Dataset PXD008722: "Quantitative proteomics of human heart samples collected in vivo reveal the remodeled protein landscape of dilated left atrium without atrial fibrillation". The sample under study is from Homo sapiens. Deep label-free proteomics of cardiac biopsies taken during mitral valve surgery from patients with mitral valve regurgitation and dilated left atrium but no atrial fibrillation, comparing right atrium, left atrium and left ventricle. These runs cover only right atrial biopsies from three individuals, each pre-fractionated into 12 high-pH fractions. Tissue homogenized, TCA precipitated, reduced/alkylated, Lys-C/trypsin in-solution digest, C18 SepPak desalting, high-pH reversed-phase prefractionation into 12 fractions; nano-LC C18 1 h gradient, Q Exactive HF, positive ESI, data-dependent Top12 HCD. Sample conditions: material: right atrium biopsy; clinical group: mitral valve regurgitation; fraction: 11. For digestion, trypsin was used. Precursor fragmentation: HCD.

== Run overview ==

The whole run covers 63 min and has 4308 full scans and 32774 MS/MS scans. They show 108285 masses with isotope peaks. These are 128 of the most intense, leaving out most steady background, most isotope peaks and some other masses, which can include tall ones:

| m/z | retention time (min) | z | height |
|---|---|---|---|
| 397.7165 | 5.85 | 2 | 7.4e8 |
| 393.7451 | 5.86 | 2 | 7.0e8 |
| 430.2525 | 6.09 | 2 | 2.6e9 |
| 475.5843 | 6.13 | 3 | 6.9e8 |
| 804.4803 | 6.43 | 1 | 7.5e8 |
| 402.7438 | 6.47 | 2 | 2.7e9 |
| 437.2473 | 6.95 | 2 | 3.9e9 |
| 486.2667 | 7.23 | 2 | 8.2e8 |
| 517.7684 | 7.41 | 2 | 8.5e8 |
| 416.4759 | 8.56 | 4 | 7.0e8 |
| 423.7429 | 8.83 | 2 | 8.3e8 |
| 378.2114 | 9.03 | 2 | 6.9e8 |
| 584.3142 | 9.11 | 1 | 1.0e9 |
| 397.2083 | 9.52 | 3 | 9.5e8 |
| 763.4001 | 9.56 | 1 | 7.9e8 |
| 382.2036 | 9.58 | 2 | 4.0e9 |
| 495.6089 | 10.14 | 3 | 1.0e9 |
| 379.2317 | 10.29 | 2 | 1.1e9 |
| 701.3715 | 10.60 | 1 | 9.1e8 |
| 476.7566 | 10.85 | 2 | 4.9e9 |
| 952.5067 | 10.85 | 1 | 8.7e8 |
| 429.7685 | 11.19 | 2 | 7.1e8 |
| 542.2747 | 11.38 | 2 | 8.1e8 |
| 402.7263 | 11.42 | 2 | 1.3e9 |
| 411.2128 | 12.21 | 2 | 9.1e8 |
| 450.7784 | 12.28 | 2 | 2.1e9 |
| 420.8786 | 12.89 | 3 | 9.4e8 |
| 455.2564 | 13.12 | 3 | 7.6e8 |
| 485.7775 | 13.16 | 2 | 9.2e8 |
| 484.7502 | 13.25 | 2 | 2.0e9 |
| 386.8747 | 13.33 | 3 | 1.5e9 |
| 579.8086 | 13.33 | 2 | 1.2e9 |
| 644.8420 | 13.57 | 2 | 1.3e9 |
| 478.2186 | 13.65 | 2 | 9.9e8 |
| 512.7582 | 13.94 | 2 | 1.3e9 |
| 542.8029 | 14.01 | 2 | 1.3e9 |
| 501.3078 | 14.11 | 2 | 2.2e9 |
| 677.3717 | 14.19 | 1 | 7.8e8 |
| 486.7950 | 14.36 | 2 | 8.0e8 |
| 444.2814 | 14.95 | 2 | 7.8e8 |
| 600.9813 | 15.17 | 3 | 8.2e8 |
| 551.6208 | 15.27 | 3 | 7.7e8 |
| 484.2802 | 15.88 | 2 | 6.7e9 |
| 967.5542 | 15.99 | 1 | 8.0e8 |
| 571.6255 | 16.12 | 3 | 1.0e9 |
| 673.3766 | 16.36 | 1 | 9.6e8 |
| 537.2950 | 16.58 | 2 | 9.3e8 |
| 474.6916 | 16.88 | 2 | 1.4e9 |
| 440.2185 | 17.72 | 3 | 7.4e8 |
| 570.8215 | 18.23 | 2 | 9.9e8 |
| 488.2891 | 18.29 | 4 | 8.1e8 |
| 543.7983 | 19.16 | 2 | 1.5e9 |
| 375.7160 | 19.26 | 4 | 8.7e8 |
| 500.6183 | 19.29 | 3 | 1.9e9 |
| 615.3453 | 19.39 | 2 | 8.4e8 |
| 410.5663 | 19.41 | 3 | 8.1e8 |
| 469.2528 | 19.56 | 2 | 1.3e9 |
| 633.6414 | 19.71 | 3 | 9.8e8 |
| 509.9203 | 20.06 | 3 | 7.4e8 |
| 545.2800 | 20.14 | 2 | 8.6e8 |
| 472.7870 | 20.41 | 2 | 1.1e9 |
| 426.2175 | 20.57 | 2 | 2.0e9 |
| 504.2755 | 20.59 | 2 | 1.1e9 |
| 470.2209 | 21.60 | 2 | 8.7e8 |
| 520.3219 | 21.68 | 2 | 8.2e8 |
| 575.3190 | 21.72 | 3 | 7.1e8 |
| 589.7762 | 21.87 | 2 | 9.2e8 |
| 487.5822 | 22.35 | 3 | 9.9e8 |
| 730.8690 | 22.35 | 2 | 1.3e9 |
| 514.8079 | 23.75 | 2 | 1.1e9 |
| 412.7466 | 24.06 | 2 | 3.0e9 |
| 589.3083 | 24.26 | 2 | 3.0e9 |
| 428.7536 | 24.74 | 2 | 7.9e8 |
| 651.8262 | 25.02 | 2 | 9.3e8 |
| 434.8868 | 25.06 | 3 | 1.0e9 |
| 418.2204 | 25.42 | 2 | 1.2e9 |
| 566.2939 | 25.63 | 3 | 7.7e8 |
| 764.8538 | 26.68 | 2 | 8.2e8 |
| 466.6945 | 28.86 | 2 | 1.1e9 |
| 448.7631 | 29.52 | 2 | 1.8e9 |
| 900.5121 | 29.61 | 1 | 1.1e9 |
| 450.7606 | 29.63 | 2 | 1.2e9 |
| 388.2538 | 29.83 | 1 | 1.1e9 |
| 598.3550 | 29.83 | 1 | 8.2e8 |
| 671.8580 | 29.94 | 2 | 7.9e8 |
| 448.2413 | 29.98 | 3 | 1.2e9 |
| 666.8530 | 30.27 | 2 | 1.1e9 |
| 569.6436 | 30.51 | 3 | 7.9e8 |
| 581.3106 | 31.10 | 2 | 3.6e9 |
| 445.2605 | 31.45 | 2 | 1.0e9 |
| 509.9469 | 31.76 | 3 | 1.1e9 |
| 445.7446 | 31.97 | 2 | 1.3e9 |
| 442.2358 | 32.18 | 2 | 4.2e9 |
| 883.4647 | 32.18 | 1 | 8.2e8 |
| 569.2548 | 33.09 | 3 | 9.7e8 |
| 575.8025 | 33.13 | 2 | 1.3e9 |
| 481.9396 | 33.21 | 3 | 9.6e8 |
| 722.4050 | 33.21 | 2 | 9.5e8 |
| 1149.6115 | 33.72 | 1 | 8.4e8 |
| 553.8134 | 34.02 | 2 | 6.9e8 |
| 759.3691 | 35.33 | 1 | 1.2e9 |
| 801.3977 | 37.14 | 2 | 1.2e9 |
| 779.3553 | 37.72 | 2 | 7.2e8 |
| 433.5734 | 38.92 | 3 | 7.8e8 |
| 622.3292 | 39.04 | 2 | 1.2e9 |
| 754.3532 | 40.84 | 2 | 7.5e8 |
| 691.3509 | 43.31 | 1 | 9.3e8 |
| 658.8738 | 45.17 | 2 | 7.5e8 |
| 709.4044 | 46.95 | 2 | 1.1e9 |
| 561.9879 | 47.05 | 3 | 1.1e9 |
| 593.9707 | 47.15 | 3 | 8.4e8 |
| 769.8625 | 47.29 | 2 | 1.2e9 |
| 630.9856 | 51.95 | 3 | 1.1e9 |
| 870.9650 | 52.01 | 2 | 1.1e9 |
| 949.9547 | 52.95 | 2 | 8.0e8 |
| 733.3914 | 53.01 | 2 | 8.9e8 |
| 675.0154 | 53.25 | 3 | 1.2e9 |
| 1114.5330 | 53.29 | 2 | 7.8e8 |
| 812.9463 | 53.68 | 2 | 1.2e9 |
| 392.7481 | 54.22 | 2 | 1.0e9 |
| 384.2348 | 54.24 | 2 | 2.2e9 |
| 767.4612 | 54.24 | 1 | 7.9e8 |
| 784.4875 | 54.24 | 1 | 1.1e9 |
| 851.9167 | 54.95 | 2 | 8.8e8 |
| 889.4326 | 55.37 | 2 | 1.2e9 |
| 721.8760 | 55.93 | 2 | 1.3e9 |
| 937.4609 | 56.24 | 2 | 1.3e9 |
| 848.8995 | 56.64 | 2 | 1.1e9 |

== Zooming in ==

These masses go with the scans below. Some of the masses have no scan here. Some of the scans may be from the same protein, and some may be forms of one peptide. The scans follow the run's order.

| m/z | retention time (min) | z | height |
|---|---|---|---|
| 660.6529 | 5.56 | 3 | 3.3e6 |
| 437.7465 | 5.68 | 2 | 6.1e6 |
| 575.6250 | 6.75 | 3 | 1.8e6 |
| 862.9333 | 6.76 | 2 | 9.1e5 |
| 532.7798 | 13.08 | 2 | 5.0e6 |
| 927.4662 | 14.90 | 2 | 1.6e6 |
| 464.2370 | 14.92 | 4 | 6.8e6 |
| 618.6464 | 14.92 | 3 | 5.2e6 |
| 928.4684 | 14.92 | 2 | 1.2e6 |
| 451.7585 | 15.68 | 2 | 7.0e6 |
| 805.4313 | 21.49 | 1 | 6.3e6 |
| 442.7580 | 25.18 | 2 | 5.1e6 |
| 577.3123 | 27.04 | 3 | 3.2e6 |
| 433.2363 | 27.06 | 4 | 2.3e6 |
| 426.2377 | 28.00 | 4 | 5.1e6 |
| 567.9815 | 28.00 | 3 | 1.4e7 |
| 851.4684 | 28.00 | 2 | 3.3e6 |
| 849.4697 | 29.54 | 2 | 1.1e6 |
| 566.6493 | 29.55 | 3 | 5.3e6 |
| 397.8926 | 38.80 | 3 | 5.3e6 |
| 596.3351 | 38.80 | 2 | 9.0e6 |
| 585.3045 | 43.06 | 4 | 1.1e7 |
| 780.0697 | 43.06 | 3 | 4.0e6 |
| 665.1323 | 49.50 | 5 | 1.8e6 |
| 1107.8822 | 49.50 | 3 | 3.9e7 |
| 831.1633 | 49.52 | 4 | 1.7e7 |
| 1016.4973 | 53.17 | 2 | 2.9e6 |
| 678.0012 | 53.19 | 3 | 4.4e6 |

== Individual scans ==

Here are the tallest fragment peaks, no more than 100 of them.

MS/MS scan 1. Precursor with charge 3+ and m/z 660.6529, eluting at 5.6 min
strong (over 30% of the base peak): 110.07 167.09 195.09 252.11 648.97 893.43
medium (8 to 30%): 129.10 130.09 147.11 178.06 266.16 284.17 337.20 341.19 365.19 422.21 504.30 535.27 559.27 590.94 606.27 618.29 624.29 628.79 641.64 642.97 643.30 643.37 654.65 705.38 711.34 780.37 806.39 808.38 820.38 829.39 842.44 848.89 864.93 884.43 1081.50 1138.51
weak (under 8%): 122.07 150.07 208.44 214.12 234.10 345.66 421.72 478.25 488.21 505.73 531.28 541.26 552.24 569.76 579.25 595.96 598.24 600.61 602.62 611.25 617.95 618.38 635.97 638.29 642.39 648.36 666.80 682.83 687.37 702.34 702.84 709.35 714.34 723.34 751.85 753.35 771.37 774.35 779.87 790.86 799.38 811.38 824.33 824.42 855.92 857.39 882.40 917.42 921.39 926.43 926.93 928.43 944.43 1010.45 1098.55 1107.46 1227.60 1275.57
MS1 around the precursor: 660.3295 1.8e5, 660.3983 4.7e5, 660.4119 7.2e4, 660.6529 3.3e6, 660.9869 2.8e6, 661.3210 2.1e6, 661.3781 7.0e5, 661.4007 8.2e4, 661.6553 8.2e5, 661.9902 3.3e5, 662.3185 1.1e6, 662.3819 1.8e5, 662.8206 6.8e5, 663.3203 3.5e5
Best hit: GHGLGHGHEQQHGLGHGHK
Posterior probability: 99%
Fragment matches:
Imm-H	110.07
y1-H2O+	129.10
y1-NH3+	130.09
y1+	147.11
a2+	167.09
b2+	195.09
b3-H2O+	234.10
b3+	252.11
y2-H2O+	266.16
y2+	284.17
a4+	337.20
y3+	341.19
b4+	365.19
y8++	421.72
b5+	422.21
y4+	478.25
b10++	505.73
a6+	531.28
y5+	535.27
b6-H2O+	541.26
b6+	559.27
b11++	569.76
y17+++	595.96
b12++	638.29
y18+++	641.64
y6+	648.36
precursor-H2O+++	654.65
b13++	666.80
y12++	682.83
y13-H2O++	702.34
y13-NH3++	702.84
y7+	705.38
y13++	711.34
b14-H2O++	714.34
b14++	723.34
b15++	751.85
b8+	753.35
y14++	779.87
y14++ iso1	780.37
y15-H2O++	799.38
y15++	808.38
b16-H2O++	811.38
b16++	820.38
y8+	842.44
b17++	848.89
y16-H2O++	855.92
y16++	864.93
b9+	882.40
y17-H2O++	884.43
y17++	893.43
b18++	917.42
b10+	1010.45
y10+	1098.55
b11+	1138.51
y11+	1227.60
b12+	1275.57

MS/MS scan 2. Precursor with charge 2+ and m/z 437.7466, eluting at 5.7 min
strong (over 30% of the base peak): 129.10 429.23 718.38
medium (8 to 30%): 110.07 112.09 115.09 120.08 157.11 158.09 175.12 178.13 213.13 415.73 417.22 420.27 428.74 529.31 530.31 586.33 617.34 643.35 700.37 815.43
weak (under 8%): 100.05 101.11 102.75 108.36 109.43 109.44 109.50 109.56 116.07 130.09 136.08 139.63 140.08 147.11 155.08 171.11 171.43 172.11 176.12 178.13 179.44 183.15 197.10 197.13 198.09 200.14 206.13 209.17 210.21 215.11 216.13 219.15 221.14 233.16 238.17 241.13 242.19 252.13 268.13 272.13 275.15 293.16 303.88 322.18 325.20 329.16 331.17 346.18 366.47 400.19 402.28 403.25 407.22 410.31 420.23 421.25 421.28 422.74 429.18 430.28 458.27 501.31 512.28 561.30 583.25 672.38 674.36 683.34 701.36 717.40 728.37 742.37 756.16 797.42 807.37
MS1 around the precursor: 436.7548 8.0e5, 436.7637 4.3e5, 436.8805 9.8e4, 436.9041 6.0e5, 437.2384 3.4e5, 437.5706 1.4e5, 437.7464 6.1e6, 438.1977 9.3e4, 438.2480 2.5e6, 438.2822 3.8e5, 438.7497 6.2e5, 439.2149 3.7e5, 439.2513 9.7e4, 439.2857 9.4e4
Best hit: RTSLAGGGR
Posterior probability: 99%
Fragment matches:
Imm-R-NH3	112.09
y1-H2O+	157.11
y1-NH3+	158.09
y1+	175.12
y2-NH3+	215.11
b2-NH3+	241.13
y3-NH3+	272.13
b7++	322.18
y4-NH3+	329.16
y4+	346.18
y5-NH3+	400.19
y5+	417.22
precursor-H2O++	428.74
precursor-NH3++	429.23
a4+	430.28
b4+	458.27
a5+	501.31
b5-NH3+	512.28
b5+	529.31
y6+	530.31
b6+	586.33
y7+	617.34
b7+	643.35
a8+	672.38
b8-NH3+	683.34
b8+	700.37
y8+	718.38

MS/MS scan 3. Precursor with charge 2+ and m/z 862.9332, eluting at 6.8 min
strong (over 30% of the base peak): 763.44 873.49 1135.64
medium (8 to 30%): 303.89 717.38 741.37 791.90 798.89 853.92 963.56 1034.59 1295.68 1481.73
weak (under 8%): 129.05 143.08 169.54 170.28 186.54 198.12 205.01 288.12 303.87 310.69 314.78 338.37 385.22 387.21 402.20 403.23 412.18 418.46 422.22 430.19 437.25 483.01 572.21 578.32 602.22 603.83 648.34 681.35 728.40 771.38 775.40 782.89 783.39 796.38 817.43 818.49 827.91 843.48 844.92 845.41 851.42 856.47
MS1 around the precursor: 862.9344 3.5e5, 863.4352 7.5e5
Best hit: AATGEC(+57.02)TATVGKRSSTK
Posterior probability: 99%
Fragment matches:
b2+	143.08
int. TGE	288.12
a5+	402.20
b5-H2O+	412.18
y4+	422.22
b5+	430.19
b6-H2O+	572.21
y5+	578.32
y12++	648.34
y14++	741.37
y7+	763.44
y15-H2O++	782.89
y15-NH3++	783.39
y15++	791.90
precursor-H2O++	853.92
y9+	963.56
y10+	1034.59
y11+	1135.64
y12+	1295.68
y14+	1481.73

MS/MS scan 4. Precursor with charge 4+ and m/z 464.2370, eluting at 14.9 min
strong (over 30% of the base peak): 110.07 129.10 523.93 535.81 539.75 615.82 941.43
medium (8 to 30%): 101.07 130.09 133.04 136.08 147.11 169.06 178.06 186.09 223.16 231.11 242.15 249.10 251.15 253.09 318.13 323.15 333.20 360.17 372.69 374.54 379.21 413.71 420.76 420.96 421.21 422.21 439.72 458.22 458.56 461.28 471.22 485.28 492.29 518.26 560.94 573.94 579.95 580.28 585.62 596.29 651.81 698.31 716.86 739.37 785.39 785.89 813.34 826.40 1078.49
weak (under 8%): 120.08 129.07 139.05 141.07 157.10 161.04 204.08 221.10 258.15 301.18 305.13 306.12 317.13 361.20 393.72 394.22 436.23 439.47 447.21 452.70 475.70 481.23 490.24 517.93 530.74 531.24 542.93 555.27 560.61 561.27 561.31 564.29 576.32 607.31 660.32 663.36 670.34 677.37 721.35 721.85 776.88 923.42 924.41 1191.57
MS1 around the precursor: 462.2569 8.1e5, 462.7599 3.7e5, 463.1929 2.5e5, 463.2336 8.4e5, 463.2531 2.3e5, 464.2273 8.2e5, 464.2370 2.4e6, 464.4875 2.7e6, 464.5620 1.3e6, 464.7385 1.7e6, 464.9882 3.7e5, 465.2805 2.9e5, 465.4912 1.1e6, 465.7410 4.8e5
Best hit: VGQHLQLHDSYDRASK
Posterior probability: 99%
Fragment matches:
Imm-Q	101.07
Imm-H	110.07
a2+	129.10
y1-NH3+	130.09
Imm-Y	136.08
y1+	147.11
b2+	157.10
int. GQ	186.09
int. HL-CO	223.16
int. LQ	242.15
int. HL	251.15
int. HD	253.09
int. GQH	323.15
y9+++	360.17
int. QHL	379.21
a4+	394.22
y7++	413.71
b4+	422.21
int. GQHL	436.23
y15++++	439.47
y15++++ iso1	439.72
y4+	461.28
y8++	471.22
int. HLQL	492.29
y13+++	523.93
y9-H2O++	530.74
y9++	539.75
y15+++	585.62
y10++	596.29
y11-NH3++	651.81
y11++	660.32
b6+	663.36
y12++	716.86
y6+	739.37
y13-NH3++	776.88
y13++	785.39
y13++ iso1	785.89
y7+	826.40
y8-H2O+	923.42
y8-NH3+	924.41
y8+	941.43
y9+	1078.49
y10+	1191.57

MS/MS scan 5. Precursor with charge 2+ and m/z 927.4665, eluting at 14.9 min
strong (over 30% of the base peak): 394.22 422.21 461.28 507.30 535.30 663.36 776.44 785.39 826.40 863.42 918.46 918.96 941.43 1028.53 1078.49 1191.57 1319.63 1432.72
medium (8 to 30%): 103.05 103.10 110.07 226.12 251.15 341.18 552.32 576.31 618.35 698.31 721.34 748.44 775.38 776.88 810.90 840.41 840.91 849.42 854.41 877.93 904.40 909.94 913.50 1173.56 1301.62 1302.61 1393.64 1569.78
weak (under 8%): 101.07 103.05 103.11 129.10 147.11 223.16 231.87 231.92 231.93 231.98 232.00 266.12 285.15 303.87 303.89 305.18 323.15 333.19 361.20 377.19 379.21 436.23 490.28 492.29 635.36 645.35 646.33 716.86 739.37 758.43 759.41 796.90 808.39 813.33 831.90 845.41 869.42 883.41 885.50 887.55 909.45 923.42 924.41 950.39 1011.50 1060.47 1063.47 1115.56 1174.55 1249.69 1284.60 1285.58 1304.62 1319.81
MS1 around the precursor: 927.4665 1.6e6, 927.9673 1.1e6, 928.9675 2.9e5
The same neutral mass as scan 4, at another charge and at about the same time. The peaks in common include scan 4's y4+, y6+, y7+, y8+, y9+, y10+, y12++ and y13++.
Best hit: VGQHLQLHDSYDRASK
Posterior probability: 99%
Fragment matches:
Imm-Q	101.07
Imm-H	110.07
a2+	129.10
y1+	147.11
int. HL-CO	223.16
int. HL	251.15
int. QH	266.12
b3+	285.15
y3+	305.18
int. GQH	323.15
int. QHL	379.21
a4+	394.22
b4+	422.21
int. GQHL	436.23
y4+	461.28
int. HLQL	492.29
a5+	507.30
b5+	535.30
y5+	576.31
a6+	635.36
b6-H2O+	645.35
b6-NH3+	646.33
b6+	663.36
y12++	716.86
y6+	739.37
a7+	748.44
b7-H2O+	758.43
b7-NH3+	759.41
b13++	775.38
b7+	776.44
y13-NH3++	776.88
y13++	785.39
y7-H2O+	808.39
b14++	810.90
y7+	826.40
y14-H2O++	840.41
y14-NH3++	840.91
b15-H2O++	845.41
y14++	849.42
b15++	854.41
y15-NH3++	869.42
y15++	877.93
a8+	885.50
b8+	913.50
precursor-H2O++	918.46
precursor-NH3++	918.96
y8-H2O+	923.42
y8-NH3+	924.41
y8+	941.43
b9-NH3+	1011.50
b9+	1028.53
y9-H2O+	1060.47
y9+	1078.49
b10+	1115.56
y10-H2O+	1173.56
y10-NH3+	1174.55
y10+	1191.57
y11-H2O+	1301.62
y11-NH3+	1302.61
y11+	1319.63
b12+	1393.64
y12+	1432.72
y13+	1569.78

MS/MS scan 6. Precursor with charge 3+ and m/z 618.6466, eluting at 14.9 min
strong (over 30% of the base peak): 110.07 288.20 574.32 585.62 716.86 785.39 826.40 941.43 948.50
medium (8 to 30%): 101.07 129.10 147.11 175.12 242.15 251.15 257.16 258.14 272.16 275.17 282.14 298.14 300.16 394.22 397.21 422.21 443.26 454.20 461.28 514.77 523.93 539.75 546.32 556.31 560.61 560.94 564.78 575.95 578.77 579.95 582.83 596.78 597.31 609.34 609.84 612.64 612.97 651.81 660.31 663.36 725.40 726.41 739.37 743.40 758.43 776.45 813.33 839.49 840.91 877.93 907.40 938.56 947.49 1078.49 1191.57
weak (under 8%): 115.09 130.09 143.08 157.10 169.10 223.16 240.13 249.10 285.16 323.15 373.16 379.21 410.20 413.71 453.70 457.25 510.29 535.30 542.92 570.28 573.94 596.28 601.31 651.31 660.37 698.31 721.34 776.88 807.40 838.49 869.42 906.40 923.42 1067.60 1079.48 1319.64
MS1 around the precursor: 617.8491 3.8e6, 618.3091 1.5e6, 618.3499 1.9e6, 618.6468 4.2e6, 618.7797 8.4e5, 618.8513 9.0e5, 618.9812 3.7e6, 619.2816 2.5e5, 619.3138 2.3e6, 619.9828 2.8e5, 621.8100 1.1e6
The same neutral mass as scan 5, in a different charge state and at about the same time. Recurring here: that scan's y7+, y8+, y9+, y10+, y11+, y12++, y13++ and y15++.
Best hit: VGQHLQLHDSYDRASK
Posterior probability: 99%
Fragment matches:
Imm-Q	101.07
Imm-H	110.07
a2+	129.10
y1-NH3+	130.09
y1+	147.11
b2+	157.10
a3+	257.16
b3+	285.16
int. GQH	323.15
int. QHL	379.21
a4+	394.22
y7++	413.71
b4+	422.21
b8++	457.25
y4+	461.28
b9++	514.77
y13+++	523.93
b5+	535.30
y9++	539.75
y15+++	585.62
precursor-H2O+++	612.64
precursor-NH3+++	612.97
y11-H2O++	651.31
y11-NH3++	651.81
b6+	663.36
y12++	716.86
y6+	739.37
b7-H2O+	758.43
y13-NH3++	776.88
y13++	785.39
y7+	826.40
y14-NH3++	840.91
y15-NH3++	869.42
y15++	877.93
y8-H2O+	923.42
y8+	941.43
y9+	1078.49
y10+	1191.57
y11+	1319.64

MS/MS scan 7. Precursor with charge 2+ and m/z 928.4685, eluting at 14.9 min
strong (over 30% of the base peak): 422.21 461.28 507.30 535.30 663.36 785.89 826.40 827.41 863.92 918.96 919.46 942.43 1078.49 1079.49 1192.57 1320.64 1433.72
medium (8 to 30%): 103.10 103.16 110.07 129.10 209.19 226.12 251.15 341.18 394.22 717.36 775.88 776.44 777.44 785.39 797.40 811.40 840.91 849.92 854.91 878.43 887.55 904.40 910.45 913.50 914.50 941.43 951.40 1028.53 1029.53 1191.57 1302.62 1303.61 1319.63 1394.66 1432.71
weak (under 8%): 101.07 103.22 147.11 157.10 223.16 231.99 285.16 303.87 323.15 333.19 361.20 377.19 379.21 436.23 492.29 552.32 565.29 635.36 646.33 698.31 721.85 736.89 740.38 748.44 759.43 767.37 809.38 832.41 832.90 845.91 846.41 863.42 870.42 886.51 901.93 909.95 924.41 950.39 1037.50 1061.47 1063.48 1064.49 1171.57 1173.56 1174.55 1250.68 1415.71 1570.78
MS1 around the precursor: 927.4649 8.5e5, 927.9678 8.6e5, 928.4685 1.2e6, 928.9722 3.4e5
Best hit: VGQHLQLHDSYDRASK as its M+2 isotope
Posterior probability: 99%
Fragment matches:
Imm-Q	101.07
Imm-H	110.07
a2+	129.10
y1+	147.11
b2+	157.10
b3+	285.16
int. GQH	323.15
int. QHL	379.21
a4+	394.22
b4+	422.21
int. GQHL	436.23
y4+	461.28
int. HLQL	492.29
a5+	507.30
b5+	535.30
a6+	635.36
b6-NH3+	646.33
b6+	663.36
a7+	748.44
b7+	776.44
b7+ iso1	777.44
y13++	785.39
y13++ iso1	785.89
y7-NH3+	809.38
y7+	826.40
y7+ iso1	827.41
y14-NH3++	840.91
b8+	913.50
b8+ iso1	914.50
y8+	941.43
y8+ iso1	942.43
b9+	1028.53
b9+ iso1	1029.53
y9-NH3+	1061.47
y9+	1078.49
y9+ iso1	1079.49
y10-H2O+	1173.56
y10-NH3+	1174.55
y10+	1191.57
y10+ iso1	1192.57
y11+	1319.63
y11+ iso1	1320.64
y12+	1432.71
y12+ iso1	1433.72

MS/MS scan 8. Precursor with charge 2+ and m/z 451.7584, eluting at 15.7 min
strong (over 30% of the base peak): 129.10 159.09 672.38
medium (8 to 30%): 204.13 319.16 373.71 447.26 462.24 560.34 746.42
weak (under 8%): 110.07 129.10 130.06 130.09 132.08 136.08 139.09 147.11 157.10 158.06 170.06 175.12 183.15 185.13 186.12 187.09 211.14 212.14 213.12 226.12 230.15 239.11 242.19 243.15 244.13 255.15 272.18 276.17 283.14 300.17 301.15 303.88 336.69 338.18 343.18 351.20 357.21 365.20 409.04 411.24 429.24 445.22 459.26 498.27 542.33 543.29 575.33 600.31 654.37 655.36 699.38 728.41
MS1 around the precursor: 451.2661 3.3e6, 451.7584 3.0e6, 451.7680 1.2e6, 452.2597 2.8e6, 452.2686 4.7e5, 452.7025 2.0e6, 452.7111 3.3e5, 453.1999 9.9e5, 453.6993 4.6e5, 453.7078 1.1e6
Best hit: GVWLKN(+0.98)GK
Posterior probability: 99%
Fragment matches:
a2+	129.10
y1-NH3+	130.09
b2-H2O+	139.09
y1+	147.11
b2+	157.10
Imm-W	159.09
y2-H2O+	186.12
y2+	204.13
int. LK	242.19
int. KN(+0.98)	244.13
int. WL-CO	272.18
int. WL	300.17
y3-H2O+	301.15
y3+	319.16
b3+	343.18
int. LKN(+0.98)	357.21
y6-NH3++	365.20
y6++	373.71
y4-H2O+	429.24
y4+	447.26
int. WLKN(+0.98)	543.29
y5+	560.34
b6+	699.38
y6+	746.42

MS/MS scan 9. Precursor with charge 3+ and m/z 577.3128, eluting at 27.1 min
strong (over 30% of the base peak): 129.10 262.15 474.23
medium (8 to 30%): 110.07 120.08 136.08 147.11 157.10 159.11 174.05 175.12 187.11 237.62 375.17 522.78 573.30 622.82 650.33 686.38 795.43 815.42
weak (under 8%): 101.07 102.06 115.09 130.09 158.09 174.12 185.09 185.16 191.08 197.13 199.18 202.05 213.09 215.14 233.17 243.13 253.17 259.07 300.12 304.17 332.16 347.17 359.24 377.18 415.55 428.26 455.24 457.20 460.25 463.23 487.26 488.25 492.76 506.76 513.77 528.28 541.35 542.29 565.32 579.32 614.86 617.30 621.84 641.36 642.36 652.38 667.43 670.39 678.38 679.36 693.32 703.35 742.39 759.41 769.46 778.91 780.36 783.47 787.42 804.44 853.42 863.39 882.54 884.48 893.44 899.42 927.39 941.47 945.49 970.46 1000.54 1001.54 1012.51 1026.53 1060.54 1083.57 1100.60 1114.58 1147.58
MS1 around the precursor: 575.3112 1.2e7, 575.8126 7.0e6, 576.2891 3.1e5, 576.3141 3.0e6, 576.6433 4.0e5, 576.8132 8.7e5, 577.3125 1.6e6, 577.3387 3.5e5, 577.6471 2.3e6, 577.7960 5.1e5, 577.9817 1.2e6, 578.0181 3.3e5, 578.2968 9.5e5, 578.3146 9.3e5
Best hit: GVW(+31.99)LKNGKELVPDSR
Posterior probability: 90%
Fragment matches:
Imm-E	102.06
a2+	129.10
b2+	157.10
y1-NH3+	158.09
y1+	175.12
int. PD-CO	185.09
int. VP	197.13
int. PD	213.09
int. EL-CO	215.14
y4++	237.62
int. EL	243.13
y2+	262.15
int. PDS	300.12
int. W(+31.99)L-CO	304.17
int. W(+31.99)L	332.16
a3+	347.17
b3+	375.17
y3+	377.18
int. KNGK	428.26
y4-NH3+	457.20
a4+	460.25
y4+	474.23
b4+	488.25
b9-H2O++	513.77
b9++	522.78
y5+	573.30
b10++	579.32
y11++	621.84
y12++	678.38
y6+	686.38
y13-NH3++	778.91
y7+	815.42
y9+	1000.54
y9+ iso1	1001.54
b9-H2O+	1026.53
y10+	1114.58

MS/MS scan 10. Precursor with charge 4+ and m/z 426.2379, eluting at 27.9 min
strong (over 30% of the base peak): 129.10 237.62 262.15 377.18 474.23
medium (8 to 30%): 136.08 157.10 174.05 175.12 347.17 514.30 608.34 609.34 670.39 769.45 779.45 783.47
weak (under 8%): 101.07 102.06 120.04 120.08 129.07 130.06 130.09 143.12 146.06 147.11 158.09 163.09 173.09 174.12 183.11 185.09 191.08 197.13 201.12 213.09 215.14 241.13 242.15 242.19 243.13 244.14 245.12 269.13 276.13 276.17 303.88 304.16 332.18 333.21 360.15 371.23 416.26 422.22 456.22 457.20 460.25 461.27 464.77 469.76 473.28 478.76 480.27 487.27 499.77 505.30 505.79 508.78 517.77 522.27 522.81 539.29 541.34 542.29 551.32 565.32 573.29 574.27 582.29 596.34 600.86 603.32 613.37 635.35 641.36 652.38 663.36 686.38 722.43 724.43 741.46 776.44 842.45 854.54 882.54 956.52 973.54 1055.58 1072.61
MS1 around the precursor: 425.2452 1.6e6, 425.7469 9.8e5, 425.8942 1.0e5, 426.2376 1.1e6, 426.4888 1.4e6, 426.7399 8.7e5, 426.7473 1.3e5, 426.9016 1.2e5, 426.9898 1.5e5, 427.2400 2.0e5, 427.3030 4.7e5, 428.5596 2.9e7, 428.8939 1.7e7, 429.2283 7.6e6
Relative to scan 9, this peptide measures about 27.99 Da lighter. Recurring here: that scan's b2+, y1+, y2+, y3+, y4+, y4++, y5+ and y6+. Moved by the same mass, divided by the ion's charge: that scan's b3+ to 347.17, b4+ to 460.25, b9++ to 508.78, b10++ to 565.32.
Best hit: GVW(+3.99)LKNGKELVPDSR
Posterior probability: 90%
Fragment matches:
Imm-E	102.06
a2+	129.10
b2+	157.10
y1-NH3+	158.09
y1+	175.12
int. PD-CO	185.09
int. VP	197.13
int. PD	213.09
int. EL-CO	215.14
y4++	237.62
int. LK	242.19
int. EL	243.13
y2-H2O+	244.14
y2-NH3+	245.12
y2+	262.15
int. W(+3.99)L-CO	276.17
int. W(+3.99)L	304.16
b3+	347.17
y3-NH3+	360.15
y3+	377.18
y4-H2O+	456.22
y4-NH3+	457.20
b4+	460.25
y4+	474.23
b9-H2O++	499.77
b9++	508.78
b10++	565.32
y5+	573.29
y6+	686.38

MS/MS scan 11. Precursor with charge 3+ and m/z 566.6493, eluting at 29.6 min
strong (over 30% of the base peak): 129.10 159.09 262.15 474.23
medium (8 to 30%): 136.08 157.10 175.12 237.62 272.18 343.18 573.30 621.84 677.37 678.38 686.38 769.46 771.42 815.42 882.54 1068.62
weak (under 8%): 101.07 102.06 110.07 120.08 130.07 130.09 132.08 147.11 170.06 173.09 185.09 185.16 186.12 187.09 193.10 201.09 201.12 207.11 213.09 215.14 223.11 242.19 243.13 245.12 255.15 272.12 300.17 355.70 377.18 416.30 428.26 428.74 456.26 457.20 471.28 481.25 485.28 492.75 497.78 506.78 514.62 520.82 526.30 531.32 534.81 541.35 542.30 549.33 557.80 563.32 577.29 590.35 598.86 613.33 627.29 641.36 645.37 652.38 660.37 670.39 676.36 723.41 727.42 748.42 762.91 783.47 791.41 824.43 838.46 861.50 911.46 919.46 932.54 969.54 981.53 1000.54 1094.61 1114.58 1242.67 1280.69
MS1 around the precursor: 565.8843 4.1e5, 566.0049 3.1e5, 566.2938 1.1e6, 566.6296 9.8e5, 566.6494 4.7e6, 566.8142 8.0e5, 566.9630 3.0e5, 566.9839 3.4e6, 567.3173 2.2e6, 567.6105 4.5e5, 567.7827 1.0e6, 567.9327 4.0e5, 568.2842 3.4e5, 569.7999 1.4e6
Against scan 10, the neutral mass is about 4.00 Da lighter. Shared peaks include scan 10's b2+, y1+, y2+, y3+, y4+, y4++, y5+ and y6+. Shifted by that mass, divided by the ion's charge: scan 10's b3+ to 343.18, b4+ to 456.26, b9++ to 506.78, b10++ to 563.32.
Best hit: GVWLKNGKELVPDSR
Posterior probability: 99%
Fragment matches:
Imm-E	102.06
a2+	129.10
b2+	157.10
Imm-W	159.09
y1+	175.12
int. PD-CO	185.09
int. GK	186.12
int. PD	213.09
int. EL-CO	215.14
y4++	237.62
int. LK	242.19
int. EL	243.13
y2-NH3+	245.12
y2+	262.15
int. WL-CO	272.18
int. WL	300.17
b3+	343.18
y3+	377.18
a4+	428.26
b4+	456.26
y4-NH3+	457.20
y4+	474.23
b9-H2O++	497.78
b9++	506.78
y13+++	514.62
int. WLKN	542.30
y10++	557.80
b10++	563.32
y5+	573.30
y11-NH3++	613.33
y11++	621.84
b12-H2O++	652.38
y12++	678.38
y6+	686.38
y13-NH3++	762.91
y13++	771.42
y7+	815.42
y9+	1000.54
y10+	1114.58
y11+	1242.67

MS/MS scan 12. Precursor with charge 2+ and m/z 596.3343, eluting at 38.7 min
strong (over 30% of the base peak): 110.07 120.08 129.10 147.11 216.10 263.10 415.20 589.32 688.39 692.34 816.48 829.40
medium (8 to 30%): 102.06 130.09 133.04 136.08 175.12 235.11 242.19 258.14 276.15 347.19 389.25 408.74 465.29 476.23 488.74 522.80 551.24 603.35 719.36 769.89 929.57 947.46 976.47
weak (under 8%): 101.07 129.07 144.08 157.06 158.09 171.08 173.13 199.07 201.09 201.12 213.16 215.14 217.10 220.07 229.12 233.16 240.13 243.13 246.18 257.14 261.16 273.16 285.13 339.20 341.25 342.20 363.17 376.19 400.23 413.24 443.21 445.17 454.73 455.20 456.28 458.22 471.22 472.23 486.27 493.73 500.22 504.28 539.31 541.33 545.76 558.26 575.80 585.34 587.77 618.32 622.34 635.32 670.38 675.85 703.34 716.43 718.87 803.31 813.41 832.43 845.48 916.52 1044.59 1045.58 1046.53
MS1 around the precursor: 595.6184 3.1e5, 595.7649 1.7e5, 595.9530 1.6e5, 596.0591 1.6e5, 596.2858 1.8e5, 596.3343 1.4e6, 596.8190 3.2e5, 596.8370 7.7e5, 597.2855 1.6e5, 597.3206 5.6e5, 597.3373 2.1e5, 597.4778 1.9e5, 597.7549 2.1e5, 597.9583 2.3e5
Best hit: FDLKVIEAEK
Posterior probability: 99%
Fragment matches:
Imm-E	102.06
Imm-F	120.08
y1-H2O+	129.10
y1-NH3+	130.09
y1+	147.11
a2+	235.11
y2-H2O+	258.14
b2+	263.10
y2+	276.15
int. LKV	341.25
int. VIE	342.20
y3+	347.19
b3+	376.19
y7-NH3++	400.23
y7++	408.74
int. VIEA	413.24
int. IEAE	443.21
y8-H2O++	456.28
y4-H2O+	458.22
y8++	465.29
y4+	476.23
b4-H2O+	486.27
b4+	504.28
y9++	522.80
b5-H2O+	585.34
y5+	589.32
b5+	603.35
y6-H2O+	670.38
y6+	688.39
b6+	716.43
y7+	816.48
b7+	845.48
b8+	916.52
y8+	929.57
y9+	1044.59

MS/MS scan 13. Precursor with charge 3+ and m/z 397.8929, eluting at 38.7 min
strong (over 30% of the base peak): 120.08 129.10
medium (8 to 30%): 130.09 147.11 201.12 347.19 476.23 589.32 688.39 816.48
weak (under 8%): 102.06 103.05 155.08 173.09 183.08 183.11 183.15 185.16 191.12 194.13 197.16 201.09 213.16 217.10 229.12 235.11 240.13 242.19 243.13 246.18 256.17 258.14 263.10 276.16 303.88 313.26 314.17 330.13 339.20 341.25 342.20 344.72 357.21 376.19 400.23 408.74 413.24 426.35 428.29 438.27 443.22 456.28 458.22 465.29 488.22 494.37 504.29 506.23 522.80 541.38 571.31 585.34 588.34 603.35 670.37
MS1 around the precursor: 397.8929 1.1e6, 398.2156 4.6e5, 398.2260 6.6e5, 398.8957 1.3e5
Same neutral mass as scan 12, in a different charge state and at about the same time. Shared peaks include scan 12's y3+, y4+, y5+, y6+, y7+, y7++, y8++ and y9++.
Best hit: FDLKVIEAEK
Posterior probability: 99%
Fragment matches:
Imm-E	102.06
Imm-F	120.08
y1-H2O+	129.10
y1-NH3+	130.09
y1+	147.11
int. EA-CO	173.09
int. EA-H2O	183.08
int. VI-CO	185.16
int. EA	201.09
int. DL-CO	201.12
int. VI	213.16
int. DL	229.12
a2+	235.11
int. LK	242.19
int. IE	243.13
y2-H2O+	258.14
b2+	263.10
y2+	276.16
int. IEA	314.17
int. EAE	330.13
int. LKV	341.25
int. VIE	342.20
y3+	347.19
int. DLK	357.21
b3+	376.19
y7-NH3++	400.23
y7++	408.74
int. VIEA	413.24
y8-H2O++	456.28
y4-H2O+	458.22
y8++	465.29
y4+	476.23
b4+	504.29
y9++	522.80
b5-H2O+	585.34
y5+	589.32
b5+	603.35
y6-H2O+	670.37
y6+	688.39
y7+	816.48

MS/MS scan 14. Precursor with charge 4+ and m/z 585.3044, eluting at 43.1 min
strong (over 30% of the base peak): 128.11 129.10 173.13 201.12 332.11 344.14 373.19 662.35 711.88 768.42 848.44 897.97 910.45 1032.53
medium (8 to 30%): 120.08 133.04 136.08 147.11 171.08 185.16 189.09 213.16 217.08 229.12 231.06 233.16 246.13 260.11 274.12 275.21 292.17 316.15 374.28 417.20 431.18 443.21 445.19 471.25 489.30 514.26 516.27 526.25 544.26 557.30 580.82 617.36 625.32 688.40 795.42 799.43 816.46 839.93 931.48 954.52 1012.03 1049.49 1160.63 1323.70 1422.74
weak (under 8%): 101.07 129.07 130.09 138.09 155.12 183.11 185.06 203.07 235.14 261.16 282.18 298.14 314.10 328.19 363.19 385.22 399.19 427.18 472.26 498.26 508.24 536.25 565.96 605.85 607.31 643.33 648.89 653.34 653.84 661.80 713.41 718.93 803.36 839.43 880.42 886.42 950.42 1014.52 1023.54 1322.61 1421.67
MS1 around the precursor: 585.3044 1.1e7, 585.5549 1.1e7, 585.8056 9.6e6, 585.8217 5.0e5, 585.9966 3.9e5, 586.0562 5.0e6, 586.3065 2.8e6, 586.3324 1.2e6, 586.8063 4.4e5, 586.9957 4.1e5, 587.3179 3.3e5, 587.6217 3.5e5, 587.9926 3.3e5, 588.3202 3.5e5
Best hit: VTDDLVC(+57.02)LVYKTDQAQDVKK
Posterior probability: 99%
Fragment matches:
Imm-Q	101.07
y1-H2O+	129.10
y1-NH3+	130.09
Imm-C(cam)	133.04
Imm-Y	136.08
y1+	147.11
a2+	173.13
b2-H2O+	183.11
int. LV-CO	185.16
int. TD-CO	189.09
b2+	201.12
int. DD-CO	203.07
int. LV	213.16
int. TD	217.08
int. DL	229.12
int. DD	231.06
int. C(+57.02)L-CO	246.13
int. VC(+57.02)	260.11
int. C(+57.02)L	274.12
y2+	275.21
int. YK	292.17
b3-H2O+	298.14
int. TDD-H2O	314.10
b3+	316.15
int. DLV	328.19
int. TDD	332.11
int. DDL	344.14
int. LVC(+57.02)	373.19
y3+	374.28
b4+	431.18
int. DDLV	443.21
int. TDDL	445.19
int. VC(+57.02)LV	472.26
y4+	489.30
int. YKTD	508.24
a5+	516.27
b5-H2O+	526.25
int. C(+57.02)LVY	536.25
b5+	544.26
y14+++	565.96
y10++	580.82
y5+	617.36
b6-H2O+	625.32
b6+	643.33
y11-H2O++	653.34
b11++	653.84
y11++	662.35
y6+	688.40
y12++	711.88
y13++	768.42
y7-NH3+	799.43
b7+	803.36
y7+	816.46
y14-H2O++	839.43
y14-NH3++	839.93
y14++	848.44
y15++	897.97
y8+	931.48
y16++	954.52
y17++	1012.03
y9-H2O+	1014.52
y9+	1032.53
y10+	1160.63
y11+	1323.70

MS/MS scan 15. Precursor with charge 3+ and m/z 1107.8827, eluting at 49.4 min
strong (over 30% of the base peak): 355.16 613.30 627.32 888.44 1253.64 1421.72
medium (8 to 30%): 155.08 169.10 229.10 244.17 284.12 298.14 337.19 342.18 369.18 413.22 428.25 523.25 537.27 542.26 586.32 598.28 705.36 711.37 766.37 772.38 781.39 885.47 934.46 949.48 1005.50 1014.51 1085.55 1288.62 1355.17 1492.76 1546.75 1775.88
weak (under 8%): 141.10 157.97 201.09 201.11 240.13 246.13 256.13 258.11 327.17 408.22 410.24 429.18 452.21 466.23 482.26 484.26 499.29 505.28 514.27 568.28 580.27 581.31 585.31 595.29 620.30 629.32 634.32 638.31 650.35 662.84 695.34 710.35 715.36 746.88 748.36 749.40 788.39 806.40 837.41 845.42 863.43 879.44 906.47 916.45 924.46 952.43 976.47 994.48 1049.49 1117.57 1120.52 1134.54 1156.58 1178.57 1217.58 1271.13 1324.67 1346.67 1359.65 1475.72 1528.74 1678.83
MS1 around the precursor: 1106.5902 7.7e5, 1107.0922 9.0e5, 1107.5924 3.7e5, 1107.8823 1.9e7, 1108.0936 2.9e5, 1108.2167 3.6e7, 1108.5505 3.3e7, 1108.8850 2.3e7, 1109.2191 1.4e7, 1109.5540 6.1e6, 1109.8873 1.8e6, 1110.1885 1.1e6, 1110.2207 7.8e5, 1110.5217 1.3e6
Best hit: AEPMLAPAPAPAEATGAPGEAPAPAAELGESAPSPK
Posterior probability: 99%
Fragment matches:
int. AP-CO	141.10
int. PG	155.08
int. AP	169.10
b2+	201.09
int. PM-CO	201.11
int. PM	229.10
int. APA	240.13
y2+	244.17
int. SAP	256.13
int. GEA	258.11
int. PGE	284.12
b3+	298.14
int. TGAP	327.17
int. APAP	337.19
int. PML	342.18
int. APGE	355.16
int. APAE	369.18
int. PAPAA	408.22
y4-H2O+	410.24
int. PMLA	413.22
y4+	428.25
b4+	429.18
int. PGEAP	452.21
int. PAPAE	466.23
y5-NH3+	482.26
y5+	499.29
int. PAPAPA	505.28
a5+	514.27
int. PGEAPA	523.25
int. PAPAEA	537.27
b5+	542.26
int. PMLAPA	581.31
a6+	585.31
y6+	586.32
b6-H2O+	595.29
b6+	613.30
y13++	627.32
y14++	662.84
b7+	710.35
y15++	711.37
y7+	715.36
y16++	746.88
y8+	772.38
b8+	781.39
y19-H2O++	879.44
y9+	885.47
y19++	888.44
b10+	949.48
y22-NH3++	994.48
y10+	1014.51
y11+	1085.55
b12+	1117.57
y12+	1156.58
y26-NH3++	1178.57
y13+	1253.64
y28++	1271.13
y14+	1324.67
y30++	1355.17
y15+	1421.72
b16+	1475.72
y16+	1492.76
b17-H2O+	1528.74
b17+	1546.75
y18+	1678.83
y19+	1775.88

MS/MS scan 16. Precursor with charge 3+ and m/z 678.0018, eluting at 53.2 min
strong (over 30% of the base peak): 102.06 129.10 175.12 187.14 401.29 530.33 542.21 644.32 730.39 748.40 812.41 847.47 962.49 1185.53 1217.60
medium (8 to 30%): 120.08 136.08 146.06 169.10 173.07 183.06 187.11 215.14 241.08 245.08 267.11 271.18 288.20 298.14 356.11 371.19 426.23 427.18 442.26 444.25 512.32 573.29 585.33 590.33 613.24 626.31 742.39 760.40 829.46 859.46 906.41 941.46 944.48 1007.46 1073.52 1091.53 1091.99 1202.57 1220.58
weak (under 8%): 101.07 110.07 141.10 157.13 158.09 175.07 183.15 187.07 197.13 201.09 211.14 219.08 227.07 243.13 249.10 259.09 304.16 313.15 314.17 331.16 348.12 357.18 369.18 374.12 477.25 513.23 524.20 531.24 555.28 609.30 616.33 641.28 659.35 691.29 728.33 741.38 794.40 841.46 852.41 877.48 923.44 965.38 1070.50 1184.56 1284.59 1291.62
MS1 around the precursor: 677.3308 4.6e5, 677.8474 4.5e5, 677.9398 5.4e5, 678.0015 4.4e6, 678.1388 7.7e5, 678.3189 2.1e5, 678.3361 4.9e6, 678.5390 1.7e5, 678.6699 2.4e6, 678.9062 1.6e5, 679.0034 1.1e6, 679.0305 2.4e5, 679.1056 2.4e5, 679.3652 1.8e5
Best hit: DSKLEAPAEEDVW(+31.99)EILR
Posterior probability: 90%
Fragment matches:
Imm-E	102.06
int. AP-CO	141.10
y1-NH3+	158.09
int. AP	169.10
a2+	175.07
y1+	175.12
int. EA	201.09
int. LE-CO	215.14
int. ED-H2O	227.07
int. EE-H2O	241.08
int. LE	243.13
int. ED	245.08
int. EE	259.09
y2-NH3+	271.18
y2+	288.20
int. EAP	298.14
b3-H2O+	313.15
int. LEA	314.17
b3+	331.16
int. W(+31.99)E	348.12
int. EED-H2O	356.11
int. EAPA	369.18
b7++	371.19
int. EED	374.12
y3+	401.29
b4-H2O+	426.23
int. PAEE	427.18
int. KLEA	442.26
b4+	444.25
y4-H2O+	512.32
y4+	530.33
int. PAEED	542.21
b5-H2O+	555.28
b5+	573.29
a6+	616.33
b6-H2O+	626.31
int. PAEEDV	641.28
b6+	644.32
y5-H2O+	730.39
b7+	741.38
y5+	748.40
b8-H2O+	794.40
b8+	812.41
y6-H2O+	829.46
y6+	847.47
b9-H2O+	923.44
b9+	941.46
y7-H2O+	944.48
y7+	962.49
b10+	1070.50
y8-H2O+	1073.52
y8+	1091.53
b11+	1185.53
y9-H2O+	1202.57
y9+	1220.58
b12+	1284.59
y10+	1291.62

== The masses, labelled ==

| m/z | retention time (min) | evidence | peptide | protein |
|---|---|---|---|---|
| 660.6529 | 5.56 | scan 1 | GHGLGHGHEQQHGLGHGHK | KNG1 |
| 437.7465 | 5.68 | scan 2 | RTSLAGGGR | MYBPC3 |
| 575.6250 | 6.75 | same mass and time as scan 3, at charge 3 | AATGEC(+57.02)TATVGKRSSTK | KNG1 |
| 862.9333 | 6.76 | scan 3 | AATGEC(+57.02)TATVGKRSSTK | KNG1 |
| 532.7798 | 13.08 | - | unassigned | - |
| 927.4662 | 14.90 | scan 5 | VGQHLQLHDSYDRASK | MYBPC3 |
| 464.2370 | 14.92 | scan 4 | VGQHLQLHDSYDRASK | MYBPC3 |
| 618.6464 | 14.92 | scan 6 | VGQHLQLHDSYDRASK | MYBPC3 |
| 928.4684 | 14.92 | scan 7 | VGQHLQLHDSYDRASK as its M+2 isotope | MYBPC3 |
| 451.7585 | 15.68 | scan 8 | GVWLKN(+0.98)GK | MYBPC3 |
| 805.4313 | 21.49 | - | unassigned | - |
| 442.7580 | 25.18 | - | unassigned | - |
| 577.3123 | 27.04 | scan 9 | GVW(+31.99)LKNGKELVPDSR | MYBPC3 |
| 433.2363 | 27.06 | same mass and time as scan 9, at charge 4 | GVW(+31.99)LKNGKELVPDSR | MYBPC3 |
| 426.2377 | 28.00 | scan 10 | GVW(+3.99)LKNGKELVPDSR | MYBPC3 |
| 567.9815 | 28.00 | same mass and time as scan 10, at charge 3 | GVW(+3.99)LKNGKELVPDSR | MYBPC3 |
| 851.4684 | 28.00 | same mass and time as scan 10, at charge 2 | GVW(+3.99)LKNGKELVPDSR | MYBPC3 |
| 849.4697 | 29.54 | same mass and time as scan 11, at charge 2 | GVWLKNGKELVPDSR | MYBPC3 |
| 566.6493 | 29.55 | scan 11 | GVWLKNGKELVPDSR | MYBPC3 |
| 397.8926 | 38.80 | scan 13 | FDLKVIEAEK | MYBPC3 |
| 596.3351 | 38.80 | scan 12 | FDLKVIEAEK | MYBPC3 |
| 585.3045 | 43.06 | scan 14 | VTDDLVC(+57.02)LVYKTDQAQDVKK | SRP9 |
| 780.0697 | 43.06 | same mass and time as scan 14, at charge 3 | VTDDLVC(+57.02)LVYKTDQAQDVKK | SRP9 |
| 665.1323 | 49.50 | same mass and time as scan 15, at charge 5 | AEPMLAPAPAPAEATGAPGEAPAPAAELGESAPSPK | MYBPC3 |
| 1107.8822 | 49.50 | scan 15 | AEPMLAPAPAPAEATGAPGEAPAPAAELGESAPSPK | MYBPC3 |
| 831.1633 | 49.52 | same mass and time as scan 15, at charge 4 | AEPMLAPAPAPAEATGAPGEAPAPAAELGESAPSPK | MYBPC3 |
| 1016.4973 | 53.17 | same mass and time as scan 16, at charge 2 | DSKLEAPAEEDVW(+31.99)EILR | MYBPC3 |
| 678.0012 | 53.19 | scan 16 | DSKLEAPAEEDVW(+31.99)EILR | MYBPC3 |

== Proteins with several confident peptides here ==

- Scans 1 and 3: 2 peptides of Kininogen-1 (KNG1, P01042). These scans cover residues 102-118 and 458-476 of its 644 residues.
- Scans 2, 4, 5, 6, 7, 8, 9, 10, 11, 12, 13, 15 and 16: 7 peptides of Myosin-binding protein C, cardiac-type (MYBPC3, Q14896). These scans cover residues 90-135, 203-218, 273-281, 310-326 and 575-589 of its 1274 residues.